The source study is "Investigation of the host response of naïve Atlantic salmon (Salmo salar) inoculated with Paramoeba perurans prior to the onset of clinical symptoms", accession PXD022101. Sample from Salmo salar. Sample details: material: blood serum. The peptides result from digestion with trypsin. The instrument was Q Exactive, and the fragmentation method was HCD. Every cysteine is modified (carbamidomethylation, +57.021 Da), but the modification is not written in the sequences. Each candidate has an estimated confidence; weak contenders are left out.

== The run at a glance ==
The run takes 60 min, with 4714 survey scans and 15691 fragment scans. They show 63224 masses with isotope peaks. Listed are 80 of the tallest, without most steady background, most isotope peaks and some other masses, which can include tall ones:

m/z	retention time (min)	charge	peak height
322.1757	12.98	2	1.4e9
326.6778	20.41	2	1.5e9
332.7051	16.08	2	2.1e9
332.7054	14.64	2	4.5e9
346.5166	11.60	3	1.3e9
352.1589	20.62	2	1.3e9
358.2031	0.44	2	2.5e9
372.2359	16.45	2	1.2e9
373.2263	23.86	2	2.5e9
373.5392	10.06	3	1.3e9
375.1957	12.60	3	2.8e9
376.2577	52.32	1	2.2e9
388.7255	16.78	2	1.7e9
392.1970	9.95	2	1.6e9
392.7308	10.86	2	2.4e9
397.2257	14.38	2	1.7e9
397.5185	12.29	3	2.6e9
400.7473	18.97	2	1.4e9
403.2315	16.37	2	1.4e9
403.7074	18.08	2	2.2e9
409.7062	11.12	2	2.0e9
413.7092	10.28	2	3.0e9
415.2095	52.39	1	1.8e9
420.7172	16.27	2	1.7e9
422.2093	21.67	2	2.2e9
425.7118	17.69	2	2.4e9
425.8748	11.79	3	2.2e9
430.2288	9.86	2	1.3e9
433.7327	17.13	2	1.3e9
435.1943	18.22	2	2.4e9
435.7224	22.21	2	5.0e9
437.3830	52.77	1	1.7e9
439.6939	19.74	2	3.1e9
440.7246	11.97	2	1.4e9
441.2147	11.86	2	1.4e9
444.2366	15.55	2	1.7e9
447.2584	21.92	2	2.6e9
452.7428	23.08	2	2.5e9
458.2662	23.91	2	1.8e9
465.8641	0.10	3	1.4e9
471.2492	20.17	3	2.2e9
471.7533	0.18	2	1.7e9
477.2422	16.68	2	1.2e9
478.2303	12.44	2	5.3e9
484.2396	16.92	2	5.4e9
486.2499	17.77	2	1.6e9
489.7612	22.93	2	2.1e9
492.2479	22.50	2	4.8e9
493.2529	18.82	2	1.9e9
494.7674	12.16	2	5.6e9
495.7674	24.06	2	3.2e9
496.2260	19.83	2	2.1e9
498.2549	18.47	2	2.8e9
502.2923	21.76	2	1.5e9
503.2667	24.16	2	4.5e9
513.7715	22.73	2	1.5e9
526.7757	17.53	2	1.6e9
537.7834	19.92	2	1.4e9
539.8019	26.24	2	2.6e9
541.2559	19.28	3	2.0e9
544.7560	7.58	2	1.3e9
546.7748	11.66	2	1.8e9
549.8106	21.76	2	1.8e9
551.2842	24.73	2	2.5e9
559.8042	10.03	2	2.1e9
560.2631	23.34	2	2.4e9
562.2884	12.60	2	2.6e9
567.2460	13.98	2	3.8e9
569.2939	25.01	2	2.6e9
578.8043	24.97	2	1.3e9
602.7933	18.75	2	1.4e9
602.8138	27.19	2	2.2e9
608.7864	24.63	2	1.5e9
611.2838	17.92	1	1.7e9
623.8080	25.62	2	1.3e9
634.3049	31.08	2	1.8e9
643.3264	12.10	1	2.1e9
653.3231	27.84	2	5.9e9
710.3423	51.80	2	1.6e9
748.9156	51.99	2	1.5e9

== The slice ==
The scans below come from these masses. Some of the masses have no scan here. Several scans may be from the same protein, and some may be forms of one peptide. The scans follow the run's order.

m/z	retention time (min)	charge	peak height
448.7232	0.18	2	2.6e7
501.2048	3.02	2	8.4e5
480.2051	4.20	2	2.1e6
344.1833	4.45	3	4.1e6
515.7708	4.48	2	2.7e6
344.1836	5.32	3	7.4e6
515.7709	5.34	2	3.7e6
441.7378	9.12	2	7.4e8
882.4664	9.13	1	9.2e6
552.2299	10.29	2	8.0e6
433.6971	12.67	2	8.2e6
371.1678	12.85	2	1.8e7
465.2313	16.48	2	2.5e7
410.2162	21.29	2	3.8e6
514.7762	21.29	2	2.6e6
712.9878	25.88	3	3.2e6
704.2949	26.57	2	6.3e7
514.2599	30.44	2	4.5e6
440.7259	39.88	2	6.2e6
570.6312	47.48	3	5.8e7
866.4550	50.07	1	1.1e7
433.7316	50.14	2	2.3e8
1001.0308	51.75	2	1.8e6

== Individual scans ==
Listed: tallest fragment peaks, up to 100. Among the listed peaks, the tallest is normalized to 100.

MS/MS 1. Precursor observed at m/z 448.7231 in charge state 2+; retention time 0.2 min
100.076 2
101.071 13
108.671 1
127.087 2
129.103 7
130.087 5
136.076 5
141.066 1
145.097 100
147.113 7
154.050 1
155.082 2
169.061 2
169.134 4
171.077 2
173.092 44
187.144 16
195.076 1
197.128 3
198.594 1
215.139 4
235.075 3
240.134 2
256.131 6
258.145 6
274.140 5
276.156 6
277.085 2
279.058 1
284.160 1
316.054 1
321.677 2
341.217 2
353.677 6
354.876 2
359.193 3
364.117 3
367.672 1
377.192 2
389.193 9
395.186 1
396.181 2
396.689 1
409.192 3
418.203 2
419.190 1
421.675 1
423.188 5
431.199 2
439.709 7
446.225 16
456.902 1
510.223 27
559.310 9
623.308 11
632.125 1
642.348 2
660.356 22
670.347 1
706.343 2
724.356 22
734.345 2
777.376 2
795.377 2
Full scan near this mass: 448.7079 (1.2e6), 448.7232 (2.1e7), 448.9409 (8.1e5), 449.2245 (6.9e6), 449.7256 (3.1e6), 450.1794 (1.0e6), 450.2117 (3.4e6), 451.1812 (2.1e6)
Fragment assignments: 147.113 [y1], 276.156 [y2], 423.188 [y3], 510.223 [y4], 623.308 [y5], 724.356 [y6], 173.092 [b2], 274.140 [b3], 129.103 [y1-H2O], 130.087 [y1-NH3], 258.145 [y2-H2O], 359.193 [y3-CH4SO], 446.225 [y4-CH4SO], 559.310 [y5-CH4SO], 660.356 [y6-CH4SO], 706.343 [y6-H2O], 353.677 [y6-H2O²⁺], 777.376 [y7-H2O], 389.193 [y7-H2O²⁺], 155.082 [b2-H2O], 256.131 [b3-H2O], 145.097 [a2], 187.144 [int(TL-CO)], 197.128 [int(TL-H2O)], 215.139 [int(TL)], 235.075 [int(SM[Oxidation])], 277.085 [int(M[Oxidation]E)], 364.117 [int(SM[Oxidation]E)]
Possible identities:
#1 TATLSM[Oxidation]EK - 0.99
Source protein: Fetuin B (fetub, A0A1S3KK24)

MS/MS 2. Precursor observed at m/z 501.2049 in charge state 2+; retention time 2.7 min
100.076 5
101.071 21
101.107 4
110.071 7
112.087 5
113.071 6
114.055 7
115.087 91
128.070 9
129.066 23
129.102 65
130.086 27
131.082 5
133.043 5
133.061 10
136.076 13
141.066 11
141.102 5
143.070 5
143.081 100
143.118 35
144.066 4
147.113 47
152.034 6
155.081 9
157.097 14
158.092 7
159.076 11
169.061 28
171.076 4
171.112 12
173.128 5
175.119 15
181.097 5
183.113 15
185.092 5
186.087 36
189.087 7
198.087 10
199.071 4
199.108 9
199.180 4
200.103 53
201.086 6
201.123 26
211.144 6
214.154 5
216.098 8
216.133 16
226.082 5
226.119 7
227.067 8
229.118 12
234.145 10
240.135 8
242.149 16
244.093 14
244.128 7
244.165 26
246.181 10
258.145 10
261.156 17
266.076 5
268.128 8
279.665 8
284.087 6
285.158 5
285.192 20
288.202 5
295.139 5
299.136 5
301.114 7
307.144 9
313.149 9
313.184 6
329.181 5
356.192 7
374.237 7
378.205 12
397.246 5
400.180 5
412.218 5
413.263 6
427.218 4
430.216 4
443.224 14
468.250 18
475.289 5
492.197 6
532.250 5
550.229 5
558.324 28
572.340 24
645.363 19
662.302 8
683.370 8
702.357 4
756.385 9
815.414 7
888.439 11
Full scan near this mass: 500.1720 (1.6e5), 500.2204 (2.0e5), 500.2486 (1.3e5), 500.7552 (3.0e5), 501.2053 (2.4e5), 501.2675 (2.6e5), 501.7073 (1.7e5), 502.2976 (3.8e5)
Fragment assignments: nothing assigned
Possible identities: none found

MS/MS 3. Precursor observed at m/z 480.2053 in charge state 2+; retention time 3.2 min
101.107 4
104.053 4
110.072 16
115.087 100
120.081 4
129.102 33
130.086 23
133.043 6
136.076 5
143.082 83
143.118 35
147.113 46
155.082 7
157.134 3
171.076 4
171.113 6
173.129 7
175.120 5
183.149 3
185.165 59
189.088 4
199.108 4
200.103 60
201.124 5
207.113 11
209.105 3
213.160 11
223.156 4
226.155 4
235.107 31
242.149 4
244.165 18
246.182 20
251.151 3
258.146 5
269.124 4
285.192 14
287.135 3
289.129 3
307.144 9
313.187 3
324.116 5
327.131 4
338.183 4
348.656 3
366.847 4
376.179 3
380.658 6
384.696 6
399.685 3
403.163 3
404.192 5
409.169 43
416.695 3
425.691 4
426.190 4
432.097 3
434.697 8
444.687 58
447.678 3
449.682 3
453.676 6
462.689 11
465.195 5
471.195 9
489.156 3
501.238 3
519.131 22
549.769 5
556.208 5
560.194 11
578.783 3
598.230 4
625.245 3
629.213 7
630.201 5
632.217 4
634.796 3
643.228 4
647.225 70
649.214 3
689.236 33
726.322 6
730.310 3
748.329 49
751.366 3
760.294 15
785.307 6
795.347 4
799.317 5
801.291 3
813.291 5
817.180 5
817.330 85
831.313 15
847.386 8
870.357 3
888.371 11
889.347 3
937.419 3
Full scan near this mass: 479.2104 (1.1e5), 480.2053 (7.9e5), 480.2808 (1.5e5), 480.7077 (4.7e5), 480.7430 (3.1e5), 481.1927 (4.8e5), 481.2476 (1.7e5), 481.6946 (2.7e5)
Fragment assignments: nothing assigned
Possible identities: none found

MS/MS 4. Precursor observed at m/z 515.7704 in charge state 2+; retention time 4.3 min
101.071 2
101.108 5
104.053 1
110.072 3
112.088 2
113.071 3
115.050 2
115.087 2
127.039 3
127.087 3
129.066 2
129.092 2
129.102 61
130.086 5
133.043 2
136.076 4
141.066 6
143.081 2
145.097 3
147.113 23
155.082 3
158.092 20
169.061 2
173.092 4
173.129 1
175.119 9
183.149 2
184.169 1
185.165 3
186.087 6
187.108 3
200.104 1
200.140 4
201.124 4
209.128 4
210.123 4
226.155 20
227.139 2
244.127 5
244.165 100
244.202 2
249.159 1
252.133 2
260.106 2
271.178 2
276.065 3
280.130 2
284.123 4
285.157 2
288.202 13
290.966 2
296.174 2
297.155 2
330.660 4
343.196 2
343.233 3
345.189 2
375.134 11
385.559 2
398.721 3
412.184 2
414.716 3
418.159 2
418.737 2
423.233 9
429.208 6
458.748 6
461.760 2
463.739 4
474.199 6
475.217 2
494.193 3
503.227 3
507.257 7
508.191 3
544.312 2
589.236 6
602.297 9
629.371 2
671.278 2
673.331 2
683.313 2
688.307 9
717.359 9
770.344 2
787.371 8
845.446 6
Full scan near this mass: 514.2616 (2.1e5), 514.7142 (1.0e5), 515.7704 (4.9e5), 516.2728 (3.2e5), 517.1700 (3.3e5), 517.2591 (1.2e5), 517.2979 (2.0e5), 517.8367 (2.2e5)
Fragment assignments: 147.113 [y1], 244.165 [y2], 343.233 [y3], 717.359 [y6], 845.446 [y7], 423.233 [y7²⁺], 458.748 [y8²⁺], 186.087 [b2], 429.208 [b4], 589.236 [b5], 688.307 [b6], 787.371 [b7], 129.102 [y1-H2O], 130.086 [y1-NH3], 226.155 [y2-H2O], 227.139 [y2-NH3], 414.716 [y7-NH3²⁺], 169.061 [b2-NH3], 296.174 [b3-H2O], 297.155 [b3-NH3], 412.184 [b4-NH3], 671.278 [b6-NH3], 770.344 [b7-NH3], 158.092 [a2], 507.257 [prec-NH3²⁺], 200.140 [int(AK)], 244.127 [int(KD)], 260.106 [int(CV)], 276.065 [int(DC)], 375.134 [int(DCV)], 474.199 [int(DCVV)], 503.227 [int(KDCV)], 101.108 [immonium K], 133.043 [immonium C(cam)]
Possible identities:
#1 NAKDCVVPK - 0.99
Source protein: Fetuin B (fetub, A0A1S3KK24)

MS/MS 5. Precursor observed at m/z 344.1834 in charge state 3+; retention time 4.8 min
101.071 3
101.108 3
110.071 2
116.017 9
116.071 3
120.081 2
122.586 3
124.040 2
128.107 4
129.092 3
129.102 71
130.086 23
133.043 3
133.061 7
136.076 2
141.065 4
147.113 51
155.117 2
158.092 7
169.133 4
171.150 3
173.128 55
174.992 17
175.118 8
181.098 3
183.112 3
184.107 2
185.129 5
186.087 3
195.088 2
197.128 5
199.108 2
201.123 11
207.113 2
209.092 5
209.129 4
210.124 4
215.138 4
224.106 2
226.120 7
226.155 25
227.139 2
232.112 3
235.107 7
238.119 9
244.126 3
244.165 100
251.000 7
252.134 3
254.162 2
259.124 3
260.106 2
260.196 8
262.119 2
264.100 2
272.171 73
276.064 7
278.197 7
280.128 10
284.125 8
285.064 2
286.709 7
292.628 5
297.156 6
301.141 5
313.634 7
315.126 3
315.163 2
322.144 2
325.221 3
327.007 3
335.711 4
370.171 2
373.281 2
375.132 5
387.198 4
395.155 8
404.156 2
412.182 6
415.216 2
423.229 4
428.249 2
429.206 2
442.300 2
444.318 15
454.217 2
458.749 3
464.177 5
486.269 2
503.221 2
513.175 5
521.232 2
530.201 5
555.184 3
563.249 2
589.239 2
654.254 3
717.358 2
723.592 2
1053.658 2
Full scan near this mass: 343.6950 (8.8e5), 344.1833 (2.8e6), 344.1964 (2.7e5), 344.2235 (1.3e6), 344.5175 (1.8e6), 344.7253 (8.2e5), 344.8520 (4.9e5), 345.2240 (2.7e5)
Same neutral mass as scan 4, in a different charge state. Shared peaks include scan 4's b2, b4, b5, y1, y2, y6, y7²⁺ and y8²⁺.
Fragment assignments: 147.113 [y1], 244.165 [y2], 122.586 [y2²⁺], 442.300 [y4], 717.358 [y6], 423.229 [y7²⁺], 458.749 [y8²⁺], 186.087 [b2], 429.206 [b4], 589.239 [b5], 129.102 [y1-H2O], 130.086 [y1-NH3], 226.155 [y2-H2O], 227.139 [y2-NH3], 325.221 [y3-H2O], 297.156 [b3-NH3], 412.182 [b4-NH3], 158.092 [a2], 315.163 [int(AKD)], 375.132 [int(DCV)], 404.156 [int(KDC)], 101.108 [immonium K], 133.043 [immonium C(cam)]
Possible identities:
#1 NAKDCVVPK - 0.99
Source protein: Fetuin B (fetub, A0A1S3KK24)

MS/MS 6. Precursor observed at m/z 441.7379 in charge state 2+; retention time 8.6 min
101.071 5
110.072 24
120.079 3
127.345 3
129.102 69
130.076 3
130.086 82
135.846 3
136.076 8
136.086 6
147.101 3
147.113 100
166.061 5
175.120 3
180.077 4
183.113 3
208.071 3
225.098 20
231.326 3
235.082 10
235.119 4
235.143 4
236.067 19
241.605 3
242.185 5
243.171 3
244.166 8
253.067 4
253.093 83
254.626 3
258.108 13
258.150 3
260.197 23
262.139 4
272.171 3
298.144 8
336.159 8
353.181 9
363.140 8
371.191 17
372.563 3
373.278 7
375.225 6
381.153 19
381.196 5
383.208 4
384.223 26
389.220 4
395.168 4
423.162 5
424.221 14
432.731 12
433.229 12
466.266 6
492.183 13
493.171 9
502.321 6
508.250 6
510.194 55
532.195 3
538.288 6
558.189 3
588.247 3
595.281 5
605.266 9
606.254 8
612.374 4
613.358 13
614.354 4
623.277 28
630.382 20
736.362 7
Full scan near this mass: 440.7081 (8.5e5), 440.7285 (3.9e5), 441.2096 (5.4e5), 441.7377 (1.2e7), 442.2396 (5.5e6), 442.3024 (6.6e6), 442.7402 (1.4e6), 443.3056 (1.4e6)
Fragment assignments: 147.113 [y1], 260.197 [y2], 373.278 [y3], 502.321 [y4], 630.382 [y5], 384.223 [y6²⁺], 253.093 [b2], 381.153 [b3], 510.194 [b4], 623.277 [b5], 736.362 [b6], 129.102 [y1-H2O], 130.086 [y1-NH3], 242.185 [y2-H2O], 243.171 [y2-NH3], 612.374 [y5-H2O], 613.358 [y5-NH3], 235.082 [b2-H2O], 363.140 [b3-H2O], 492.183 [b4-H2O], 493.171 [b4-NH3], 605.266 [b5-H2O], 606.254 [b5-NH3], 225.098 [a2], 595.281 [a5], 432.731 [prec-H2O²⁺], 258.108 [int(QE)], 353.181 [int(QEI-H2O)], 371.191 [int(QEI)], 395.168 [int(HQE)], 508.250 [int(HQEI)], 101.071 [immonium Q], 110.072 [immonium H], 433.229 [prec-H2O²⁺ isotope]
Possible identities:
#1 DHQEILK - 0.99
Source protein: Fetuin B (fetub, A0A1S3KK24)

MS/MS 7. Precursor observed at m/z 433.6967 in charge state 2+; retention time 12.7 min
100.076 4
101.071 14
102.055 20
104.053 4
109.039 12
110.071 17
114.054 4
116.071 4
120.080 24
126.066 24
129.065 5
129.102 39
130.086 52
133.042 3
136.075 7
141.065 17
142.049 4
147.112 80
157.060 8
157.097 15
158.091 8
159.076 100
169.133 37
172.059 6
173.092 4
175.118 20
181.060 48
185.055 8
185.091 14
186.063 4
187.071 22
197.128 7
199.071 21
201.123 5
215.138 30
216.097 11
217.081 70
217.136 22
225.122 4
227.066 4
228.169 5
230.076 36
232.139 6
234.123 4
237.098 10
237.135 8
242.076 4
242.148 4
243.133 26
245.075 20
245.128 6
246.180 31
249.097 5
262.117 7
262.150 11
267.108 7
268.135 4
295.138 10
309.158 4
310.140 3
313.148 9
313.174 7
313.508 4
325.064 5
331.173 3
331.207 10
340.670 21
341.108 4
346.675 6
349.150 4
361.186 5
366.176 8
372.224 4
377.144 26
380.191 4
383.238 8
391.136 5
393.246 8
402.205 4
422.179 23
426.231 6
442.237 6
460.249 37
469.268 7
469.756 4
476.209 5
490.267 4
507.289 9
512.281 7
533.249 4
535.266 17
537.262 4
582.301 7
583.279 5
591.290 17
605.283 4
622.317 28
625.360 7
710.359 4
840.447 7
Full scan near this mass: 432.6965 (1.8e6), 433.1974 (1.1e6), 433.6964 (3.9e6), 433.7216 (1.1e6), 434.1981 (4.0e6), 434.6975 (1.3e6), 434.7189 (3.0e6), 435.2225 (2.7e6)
Fragment assignments: 147.112 [y1], 246.180 [y2], 393.246 [y3], 507.289 [y4], 622.317 [y5], 245.075 [b2], 129.102 [y1-H2O], 130.086 [y1-NH3], 228.169 [y2-H2O], 490.267 [y4-NH3], 605.283 [y5-NH3], 227.066 [b2-H2O], 217.081 [a2], 361.186 [int(NFV)], 377.144 [int(DNF)], 476.209 [int(DNFV)], 102.055 [immonium E], 120.080 [immonium F]
Possible identities:
#1 DEDNFVK - 0.99
Source protein: Fetuin B (fetub, A0A1S3KK24)

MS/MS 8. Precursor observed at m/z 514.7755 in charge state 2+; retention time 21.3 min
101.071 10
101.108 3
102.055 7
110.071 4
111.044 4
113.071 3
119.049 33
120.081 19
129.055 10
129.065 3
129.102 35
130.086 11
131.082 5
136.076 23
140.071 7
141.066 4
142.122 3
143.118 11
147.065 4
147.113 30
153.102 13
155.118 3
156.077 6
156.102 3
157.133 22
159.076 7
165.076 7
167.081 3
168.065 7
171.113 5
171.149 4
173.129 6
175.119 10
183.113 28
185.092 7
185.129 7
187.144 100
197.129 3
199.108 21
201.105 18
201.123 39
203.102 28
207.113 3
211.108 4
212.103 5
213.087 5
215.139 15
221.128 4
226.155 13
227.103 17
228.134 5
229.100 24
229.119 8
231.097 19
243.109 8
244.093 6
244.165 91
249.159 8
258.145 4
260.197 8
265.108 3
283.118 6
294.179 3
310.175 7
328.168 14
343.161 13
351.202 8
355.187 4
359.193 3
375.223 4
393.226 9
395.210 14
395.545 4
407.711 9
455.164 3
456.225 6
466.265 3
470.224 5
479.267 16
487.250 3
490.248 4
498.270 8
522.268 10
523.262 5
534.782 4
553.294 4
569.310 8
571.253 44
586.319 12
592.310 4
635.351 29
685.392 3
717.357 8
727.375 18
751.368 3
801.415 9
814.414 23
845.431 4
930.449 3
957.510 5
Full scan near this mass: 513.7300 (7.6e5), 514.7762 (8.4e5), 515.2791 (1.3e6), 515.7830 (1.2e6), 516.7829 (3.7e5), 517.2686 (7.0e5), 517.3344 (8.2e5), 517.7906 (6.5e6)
Fragment assignments: 147.113 [y1], 244.165 [y2], 359.193 [y3], 487.250 [y4], 586.319 [y5], 717.357 [y6], 814.414 [y7], 407.711 [y7²⁺], 215.139 [b2], 129.102 [y1-H2O], 130.086 [y1-NH3], 226.155 [y2-H2O], 470.224 [y4-NH3], 197.129 [b2-H2O], 294.179 [b3-H2O], 187.144 [a2], 328.168 [int(PMV)], 343.161 [int(VQD)], 456.225 [int(PMVQ)], 571.253 [int(PMVQD)], 101.071 [immonium Q], 101.108 [immonium K]
Possible identities:
#1 TLPMVQDPK - 0.99
Source protein: Fetuin B (fetub, A0A1S3KK24)

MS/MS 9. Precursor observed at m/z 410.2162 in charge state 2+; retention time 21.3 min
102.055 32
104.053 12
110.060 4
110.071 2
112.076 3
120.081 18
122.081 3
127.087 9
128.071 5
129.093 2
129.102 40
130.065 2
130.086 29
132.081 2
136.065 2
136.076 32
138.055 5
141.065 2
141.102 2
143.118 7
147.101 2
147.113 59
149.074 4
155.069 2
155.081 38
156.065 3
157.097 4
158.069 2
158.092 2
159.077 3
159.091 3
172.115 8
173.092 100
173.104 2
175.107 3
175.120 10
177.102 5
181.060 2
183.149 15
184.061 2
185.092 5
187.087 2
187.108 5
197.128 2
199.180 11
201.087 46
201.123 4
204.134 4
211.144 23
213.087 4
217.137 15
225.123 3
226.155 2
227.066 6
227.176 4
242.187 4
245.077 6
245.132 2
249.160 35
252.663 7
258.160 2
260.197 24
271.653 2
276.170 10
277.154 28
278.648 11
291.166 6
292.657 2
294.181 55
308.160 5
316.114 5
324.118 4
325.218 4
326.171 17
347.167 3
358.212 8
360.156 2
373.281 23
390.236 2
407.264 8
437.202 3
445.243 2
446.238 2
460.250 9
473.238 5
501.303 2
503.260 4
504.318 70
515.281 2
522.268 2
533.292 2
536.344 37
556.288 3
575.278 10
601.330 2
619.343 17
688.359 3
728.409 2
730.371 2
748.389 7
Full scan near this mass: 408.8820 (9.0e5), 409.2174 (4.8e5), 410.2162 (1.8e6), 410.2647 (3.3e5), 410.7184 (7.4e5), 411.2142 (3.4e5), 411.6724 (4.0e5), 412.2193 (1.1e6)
Fragment assignments: 147.113 [y1], 294.181 [y2], 407.264 [y3], 504.318 [y4], 252.663 [y4²⁺], 619.343 [y5], 748.389 [y6], 201.087 [b2], 316.114 [b3], 129.102 [y1-H2O], 130.086 [y1-NH3], 276.170 [y2-H2O], 277.154 [y2-NH3], 390.236 [y3-NH3], 601.330 [y5-H2O], 730.371 [y6-H2O], 173.092 [a2], 183.149 [int(PL-CO)], 185.092 [int(DP-CO)], 211.144 [int(PL)], 213.087 [int(DP)], 227.066 [int(ED-H2O)], 245.077 [int(ED)], 326.171 [int(DPL)], 358.212 [int(PLF)], 473.238 [int(DPLF)], 102.055 [immonium E], 120.081 [immonium F]
Possible identities:
#1 AEDPLFK - 0.99
Source protein: Fetuin B (fetub, A0A1S3KK24)

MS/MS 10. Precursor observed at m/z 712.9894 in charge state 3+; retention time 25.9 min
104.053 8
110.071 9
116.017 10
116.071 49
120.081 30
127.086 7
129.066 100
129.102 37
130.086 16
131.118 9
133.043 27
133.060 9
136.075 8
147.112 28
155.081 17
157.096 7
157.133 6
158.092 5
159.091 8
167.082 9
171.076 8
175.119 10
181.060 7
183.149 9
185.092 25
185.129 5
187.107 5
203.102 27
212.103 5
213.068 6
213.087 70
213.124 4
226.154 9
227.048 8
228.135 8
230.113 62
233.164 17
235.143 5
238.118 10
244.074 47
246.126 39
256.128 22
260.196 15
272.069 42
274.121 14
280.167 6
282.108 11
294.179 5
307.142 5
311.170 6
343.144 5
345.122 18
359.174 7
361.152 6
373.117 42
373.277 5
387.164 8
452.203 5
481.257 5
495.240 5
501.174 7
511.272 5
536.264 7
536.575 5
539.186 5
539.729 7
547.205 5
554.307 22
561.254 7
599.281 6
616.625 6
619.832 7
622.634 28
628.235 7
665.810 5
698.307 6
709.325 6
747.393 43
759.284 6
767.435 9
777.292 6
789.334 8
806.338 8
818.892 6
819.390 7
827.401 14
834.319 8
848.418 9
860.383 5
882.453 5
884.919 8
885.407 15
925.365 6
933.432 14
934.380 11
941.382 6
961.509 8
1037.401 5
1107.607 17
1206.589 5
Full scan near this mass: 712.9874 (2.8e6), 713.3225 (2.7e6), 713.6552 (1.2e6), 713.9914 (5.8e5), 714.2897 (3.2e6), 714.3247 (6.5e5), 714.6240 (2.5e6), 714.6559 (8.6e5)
Relative to scan 6, this peptide measures about 1254.49 Da heavier. Recurring here: scan 6's y1, y2 and y3.
Fragment assignments: 147.112 [y1], 260.196 [y2], 373.277 [y3], 767.435 [y6], 882.453 [y7], 1107.607 [y9], 554.307 [y9²⁺], 619.832 [y10²⁺], 747.393 [y13²⁺], 827.401 [y14²⁺], 884.919 [y15²⁺], 933.432 [y16²⁺], 622.634 [y16³⁺], 272.069 [b2], 628.235 [b11²⁺], 129.102 [y1-H2O], 130.086 [y1-NH3], 818.892 [y14-NH3²⁺], 244.074 [a2], 238.118 [int(PSA-H2O)], 256.128 [int(PSA)], 345.122 [int(CPS)], 373.117 [int(CPD)], 387.164 [int(PSAM)], 104.053 [immonium M], 110.071 [immonium H], 133.043 [immonium C(cam)], 819.390 [y14-NH3²⁺ isotope]
Possible identities:
#1 [Gln->pyro-Glu]-QCPDCPSAMPKDHQEILK - 0.99
Source protein: Fetuin B (fetub, A0A1S3KK24)

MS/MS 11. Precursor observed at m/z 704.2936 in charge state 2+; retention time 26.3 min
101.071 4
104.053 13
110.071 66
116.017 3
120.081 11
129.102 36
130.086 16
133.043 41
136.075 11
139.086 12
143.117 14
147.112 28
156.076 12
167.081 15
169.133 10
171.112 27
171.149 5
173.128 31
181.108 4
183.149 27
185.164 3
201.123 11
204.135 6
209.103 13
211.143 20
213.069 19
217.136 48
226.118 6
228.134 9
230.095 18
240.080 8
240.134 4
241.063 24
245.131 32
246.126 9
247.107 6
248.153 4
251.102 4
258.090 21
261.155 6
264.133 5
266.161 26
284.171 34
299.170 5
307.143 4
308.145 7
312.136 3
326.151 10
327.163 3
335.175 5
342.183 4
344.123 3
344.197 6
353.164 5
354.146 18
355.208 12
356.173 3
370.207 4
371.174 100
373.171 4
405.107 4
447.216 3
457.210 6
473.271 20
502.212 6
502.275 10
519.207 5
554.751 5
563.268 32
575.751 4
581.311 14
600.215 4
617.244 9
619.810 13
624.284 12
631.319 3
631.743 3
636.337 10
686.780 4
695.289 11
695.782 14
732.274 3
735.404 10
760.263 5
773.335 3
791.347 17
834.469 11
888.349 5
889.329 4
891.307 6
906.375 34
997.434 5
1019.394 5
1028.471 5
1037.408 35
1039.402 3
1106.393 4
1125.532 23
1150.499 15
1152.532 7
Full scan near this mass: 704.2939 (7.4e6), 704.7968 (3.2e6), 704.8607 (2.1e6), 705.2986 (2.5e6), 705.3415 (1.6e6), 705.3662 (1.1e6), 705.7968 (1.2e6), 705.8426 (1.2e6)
Fragment assignments: 147.112 [y1], 284.171 [y2], 355.208 [y3], 502.275 [y4], 631.319 [y5], 791.347 [y6], 906.375 [y7], 1037.408 [y8], 519.207 [y8²⁺], 1150.499 [y9], 575.751 [y9²⁺], 624.284 [y10²⁺], 258.090 [b2], 371.174 [b3], 502.212 [b4], 617.244 [b5], 129.102 [y1-H2O], 130.086 [y1-NH3], 266.161 [y2-H2O], 773.335 [y6-H2O], 240.080 [b2-H2O], 353.164 [b3-H2O], 133.043 [a1], 230.095 [a2], 695.289 [prec-H2O²⁺], 695.782 [prec-NH3²⁺], 181.108 [int(AH-CO)], 183.149 [int(PL-CO)], 209.103 [int(AH)], 211.143 [int(PL)], 217.136 [int(LM-CO)], 245.131 [int(LM)], 342.183 [int(PLM)], 356.173 [int(FAH)], 405.107 [int(DCE)], 457.210 [int(PLMD)], 104.053 [immonium M], 110.071 [immonium H], 120.081 [immonium F]
Possible identities:
#1 CPLMDCEFAHK - 0.99
Source protein: Fetuin B (fetub, A0A1S3KK24)

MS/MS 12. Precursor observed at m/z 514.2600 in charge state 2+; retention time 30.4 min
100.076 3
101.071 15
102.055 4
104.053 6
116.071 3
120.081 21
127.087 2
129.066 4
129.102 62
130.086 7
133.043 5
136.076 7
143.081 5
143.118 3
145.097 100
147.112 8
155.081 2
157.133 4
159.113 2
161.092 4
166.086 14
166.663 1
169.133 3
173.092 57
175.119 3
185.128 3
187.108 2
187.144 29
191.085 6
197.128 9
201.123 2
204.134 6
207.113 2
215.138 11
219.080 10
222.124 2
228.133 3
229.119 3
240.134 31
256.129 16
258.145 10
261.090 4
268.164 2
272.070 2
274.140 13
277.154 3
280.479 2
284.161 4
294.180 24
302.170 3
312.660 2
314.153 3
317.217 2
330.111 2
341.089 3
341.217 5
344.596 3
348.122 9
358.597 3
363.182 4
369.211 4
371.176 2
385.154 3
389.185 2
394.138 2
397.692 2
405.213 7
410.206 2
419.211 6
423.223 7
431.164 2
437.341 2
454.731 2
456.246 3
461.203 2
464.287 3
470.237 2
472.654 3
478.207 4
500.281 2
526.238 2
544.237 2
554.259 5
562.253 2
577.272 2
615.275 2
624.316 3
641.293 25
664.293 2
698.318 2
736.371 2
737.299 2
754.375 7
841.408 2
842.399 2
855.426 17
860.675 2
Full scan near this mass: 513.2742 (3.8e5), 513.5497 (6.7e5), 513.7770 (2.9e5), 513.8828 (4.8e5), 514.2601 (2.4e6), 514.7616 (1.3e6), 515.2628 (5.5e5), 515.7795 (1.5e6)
Compared with scan 1, this peptide measures about 131.07 Da heavier. Recurring here: that scan's b2 and b3. Shifted by that mass: scan 1's y3 to 554.259 (y4 here), y4 to 641.293 (y5 here), y5 to 754.375 (y6 here), y6 to 855.426 (y7 here).
Fragment assignments: 166.086 [y1], 294.180 [y2], 423.223 [y3], 554.259 [y4], 641.293 [y5], 754.375 [y6], 855.426 [y7], 173.092 [b2], 274.140 [b3], 277.154 [y2-NH3], 405.213 [y3-H2O], 736.371 [y6-H2O], 419.211 [y7-H2O²⁺], 454.731 [y8-H2O²⁺], 155.081 [b2-H2O], 256.129 [b3-H2O], 369.211 [b4-H2O], 456.246 [b5-H2O], 145.097 [a2], 187.144 [int(TL-CO)], 191.085 [int(SM-CO)], 197.128 [int(TL-H2O)], 201.123 [int(LS)], 215.138 [int(TL)], 219.080 [int(SM)], 240.134 [int(EK-H2O)], 258.145 [int(EK)], 261.090 [int(ME)], 284.161 [int(TLS-H2O)], 302.170 [int(TLS)], 330.111 [int(SME-H2O)], 348.122 [int(SME)], 371.176 [int(MEK-H2O)], 389.185 [int(MEK)], 461.203 [int(LSME)], 102.055 [immonium E], 104.053 [immonium M], 120.081 [immonium F]
Possible identities:
#1 TATLSMEKF - 0.99
Source protein: Fetuin B (fetub, A0A1S3KK24)

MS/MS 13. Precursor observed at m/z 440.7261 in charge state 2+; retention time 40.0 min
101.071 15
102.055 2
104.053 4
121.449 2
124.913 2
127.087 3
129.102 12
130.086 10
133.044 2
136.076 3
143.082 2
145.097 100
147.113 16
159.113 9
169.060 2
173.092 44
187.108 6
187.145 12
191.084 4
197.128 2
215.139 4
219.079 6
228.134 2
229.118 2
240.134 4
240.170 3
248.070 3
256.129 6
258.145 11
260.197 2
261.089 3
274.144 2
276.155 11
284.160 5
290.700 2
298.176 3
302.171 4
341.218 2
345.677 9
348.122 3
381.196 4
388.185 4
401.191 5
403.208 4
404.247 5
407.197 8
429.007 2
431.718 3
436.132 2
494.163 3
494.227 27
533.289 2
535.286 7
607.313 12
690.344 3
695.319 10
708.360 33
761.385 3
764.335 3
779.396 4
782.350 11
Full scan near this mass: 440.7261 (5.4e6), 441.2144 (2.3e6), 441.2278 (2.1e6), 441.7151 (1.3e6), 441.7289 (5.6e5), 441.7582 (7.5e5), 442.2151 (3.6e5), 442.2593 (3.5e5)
Against scan 1, this peptide measures about 15.99 Da lighter. The peaks in common include scan 1's b2, y1 and y2. Moved by the same mass: that scan's y3 to 407.197, y4 to 494.227, y5 to 607.313, y6 to 708.360.
Fragment assignments: 147.113 [y1], 276.155 [y2], 407.197 [y3], 494.227 [y4], 607.313 [y5], 708.360 [y6], 779.396 [y7], 173.092 [b2], 129.102 [y1-H2O], 130.086 [y1-NH3], 258.145 [y2-H2O], 690.344 [y6-H2O], 345.677 [y6-H2O²⁺], 761.385 [y7-H2O], 381.196 [y7-H2O²⁺], 256.129 [b3-H2O], 145.097 [a2], 431.718 [prec-H2O²⁺], 187.145 [int(TL-CO)], 191.084 [int(SM-CO)], 197.128 [int(TL-H2O)], 215.139 [int(TL)], 219.079 [int(SM)], 261.089 [int(ME)], 284.160 [int(TLS-H2O)], 302.171 [int(TLS)], 348.122 [int(SME)], 102.055 [immonium E], 104.053 [immonium M]
Possible identities:
#1 TATLSMEK - 0.99
Source protein: Fetuin B (fetub, A0A1S3KK24)

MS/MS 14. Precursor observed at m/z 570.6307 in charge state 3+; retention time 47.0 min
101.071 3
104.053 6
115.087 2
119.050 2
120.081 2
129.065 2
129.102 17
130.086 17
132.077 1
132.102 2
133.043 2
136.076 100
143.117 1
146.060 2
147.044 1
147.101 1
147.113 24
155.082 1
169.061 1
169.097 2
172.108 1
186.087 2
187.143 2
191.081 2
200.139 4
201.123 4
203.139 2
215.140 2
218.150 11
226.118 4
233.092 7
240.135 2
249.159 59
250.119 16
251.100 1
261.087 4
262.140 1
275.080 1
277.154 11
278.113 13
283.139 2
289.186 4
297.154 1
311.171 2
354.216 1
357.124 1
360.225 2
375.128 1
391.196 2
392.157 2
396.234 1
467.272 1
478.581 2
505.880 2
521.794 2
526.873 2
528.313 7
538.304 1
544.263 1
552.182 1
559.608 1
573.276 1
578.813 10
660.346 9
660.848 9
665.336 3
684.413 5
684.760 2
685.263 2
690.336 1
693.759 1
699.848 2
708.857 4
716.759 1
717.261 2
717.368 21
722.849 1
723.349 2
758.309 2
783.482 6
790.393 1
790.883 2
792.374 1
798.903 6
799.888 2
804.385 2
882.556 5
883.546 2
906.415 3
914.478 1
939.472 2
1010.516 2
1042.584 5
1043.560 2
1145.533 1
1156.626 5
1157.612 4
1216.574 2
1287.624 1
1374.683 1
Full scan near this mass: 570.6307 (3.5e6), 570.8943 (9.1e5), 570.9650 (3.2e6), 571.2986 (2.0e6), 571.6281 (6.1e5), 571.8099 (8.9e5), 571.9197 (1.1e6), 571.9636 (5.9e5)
Fragment assignments: 147.113 [y1], 218.150 [y2], 289.186 [y3], 360.225 [y4], 528.313 [y6], 684.413 [y7], 783.482 [y8], 882.556 [y9], 1042.584 [y10], 521.794 [y10²⁺], 1156.626 [y11], 578.813 [y11²⁺], 660.346 [y12²⁺], 717.368 [y13²⁺], 478.581 [y13³⁺], 798.903 [y14²⁺], 277.154 [b2], 391.196 [b3], 129.102 [y1-H2O], 130.086 [y1-NH3], 200.139 [y2-H2O], 201.123 [y2-NH3], 708.857 [y13-NH3²⁺], 790.393 [y14-NH3²⁺], 249.159 [a2], 169.097 [int(PA)], 240.135 [int(PAA)], 250.119 [int(YN-CO)], 275.080 [int(NC)], 278.113 [int(YN)], 311.171 [int(PAAA)], 392.157 [int(NYN)], 396.234 [int(RPAA)], 552.182 [int(NYNC)], 133.043 [immonium C(cam)], 136.076 [immonium Y], 660.848 [y12²⁺ isotope]
Possible identities:
#1 LYNYNCVVRPAAAAK - 0.99
Source protein: Fetuin B (fetub, A0A1S3KK24)

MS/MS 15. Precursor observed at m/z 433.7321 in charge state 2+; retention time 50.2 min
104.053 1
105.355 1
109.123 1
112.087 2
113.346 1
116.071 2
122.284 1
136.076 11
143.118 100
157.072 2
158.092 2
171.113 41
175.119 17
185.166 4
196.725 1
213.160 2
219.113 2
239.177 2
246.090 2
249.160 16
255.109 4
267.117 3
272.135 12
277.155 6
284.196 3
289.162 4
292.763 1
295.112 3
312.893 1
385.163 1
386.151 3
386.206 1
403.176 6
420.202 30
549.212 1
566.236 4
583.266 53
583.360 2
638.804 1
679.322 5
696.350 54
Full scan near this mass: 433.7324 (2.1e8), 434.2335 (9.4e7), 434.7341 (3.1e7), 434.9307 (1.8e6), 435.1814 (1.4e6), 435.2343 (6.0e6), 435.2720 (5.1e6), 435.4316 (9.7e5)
Fragment assignments: 175.119 [y1], 289.162 [y2], 420.202 [y3], 583.266 [y4], 696.350 [y5], 171.113 [b2], 284.196 [b3], 158.092 [y1-NH3], 272.135 [y2-NH3], 403.176 [y3-NH3], 566.236 [y4-NH3], 679.322 [y5-NH3], 143.118 [a2], 185.166 [int(VI-CO)], 213.160 [int(VI)], 246.090 [int(MN)], 249.160 [int(IY-CO)], 267.117 [int(YM-CO)], 277.155 [int(IY)], 295.112 [int(YM)], 104.053 [immonium M], 112.087 [immonium R-NH3], 136.076 [immonium Y]
Possible identities:
#1 AVIYMNR - 0.99
Source protein: Fetuin B (fetub, A0A1S3KK24)

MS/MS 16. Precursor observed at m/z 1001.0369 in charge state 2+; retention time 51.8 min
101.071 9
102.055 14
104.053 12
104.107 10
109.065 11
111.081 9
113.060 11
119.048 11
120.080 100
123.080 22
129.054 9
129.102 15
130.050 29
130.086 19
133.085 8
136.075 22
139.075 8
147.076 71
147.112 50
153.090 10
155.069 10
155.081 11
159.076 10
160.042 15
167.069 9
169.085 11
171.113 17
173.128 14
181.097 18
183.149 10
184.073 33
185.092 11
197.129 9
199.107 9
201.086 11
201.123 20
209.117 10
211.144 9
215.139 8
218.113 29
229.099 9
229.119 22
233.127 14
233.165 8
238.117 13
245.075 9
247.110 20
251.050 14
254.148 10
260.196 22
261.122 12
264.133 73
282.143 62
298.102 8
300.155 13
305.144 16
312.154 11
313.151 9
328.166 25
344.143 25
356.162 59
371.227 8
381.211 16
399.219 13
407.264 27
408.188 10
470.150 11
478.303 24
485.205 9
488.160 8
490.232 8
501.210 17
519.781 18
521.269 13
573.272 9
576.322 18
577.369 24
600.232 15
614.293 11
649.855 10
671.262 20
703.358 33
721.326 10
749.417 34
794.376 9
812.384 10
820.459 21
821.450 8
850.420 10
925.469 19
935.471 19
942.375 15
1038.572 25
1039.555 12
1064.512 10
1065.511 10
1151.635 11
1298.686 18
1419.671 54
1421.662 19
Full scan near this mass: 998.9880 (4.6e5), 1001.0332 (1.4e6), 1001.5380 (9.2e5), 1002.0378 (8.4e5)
Fragment assignments: 147.076 [y1], 218.113 [y2], 305.144 [y3], 703.358 [y7], 850.420 [y8], 211.144 [b2], 614.293 [b6], 812.384 [b8], 925.469 [b9], 1038.572 [b10], 1151.635 [b11], 1298.686 [b12], 130.050 [y1-NH3], 201.086 [y2-NH3], 794.376 [b8-H2O], 183.149 [a2], 282.143 [int(PTT-H2O)], 300.155 [int(PTT)], 313.151 [int(SQP)], 399.219 [int(PTTV)], 501.210 [int(PGMSQ)], 101.071 [immonium Q], 104.053 [immonium M], 120.080 [immonium F]
Possible identities:
#1 IPGMSQPTILLFPTTVSAQ - 0.99
Source protein: Fetuin B (fetub, A0A1S3KK24)

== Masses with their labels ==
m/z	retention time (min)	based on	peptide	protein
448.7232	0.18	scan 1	TATLSM[Oxidation]EK	fetub
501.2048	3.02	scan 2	unknown	-
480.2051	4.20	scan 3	unknown	-
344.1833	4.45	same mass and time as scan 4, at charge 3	NAKDCVVPK	fetub
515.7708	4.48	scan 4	NAKDCVVPK	fetub
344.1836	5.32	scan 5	NAKDCVVPK	fetub
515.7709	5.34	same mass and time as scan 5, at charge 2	NAKDCVVPK	fetub
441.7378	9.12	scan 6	DHQEILK	fetub
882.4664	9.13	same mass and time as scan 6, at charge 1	DHQEILK	fetub
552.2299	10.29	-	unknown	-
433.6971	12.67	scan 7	DEDNFVK	fetub
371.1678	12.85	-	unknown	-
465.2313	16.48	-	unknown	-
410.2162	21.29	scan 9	AEDPLFK	fetub
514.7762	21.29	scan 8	TLPMVQDPK	fetub
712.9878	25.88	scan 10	[Gln->pyro-Glu]-QCPDCPSAMPKDHQEILK	fetub
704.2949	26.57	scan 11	CPLMDCEFAHK	fetub
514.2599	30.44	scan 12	TATLSMEKF	fetub
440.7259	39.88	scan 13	TATLSMEK	fetub
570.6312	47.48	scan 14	LYNYNCVVRPAAAAK	fetub
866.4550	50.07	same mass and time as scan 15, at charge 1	AVIYMNR	fetub
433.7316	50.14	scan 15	AVIYMNR	fetub
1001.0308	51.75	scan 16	IPGMSQPTILLFPTTVSAQ	fetub

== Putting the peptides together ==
- Scans 1, 4, 5, 6, 7, 8, 9, 10, 11, 12, 13, 14, 15 and 16: 12 peptides of Fetuin B (fetub, A0A1S3KK24). These scans cover residues 93-101, 113-119, 126-140, 144-170, 221-231, 462-489, 496-502 and 506-512 of its 515 residues.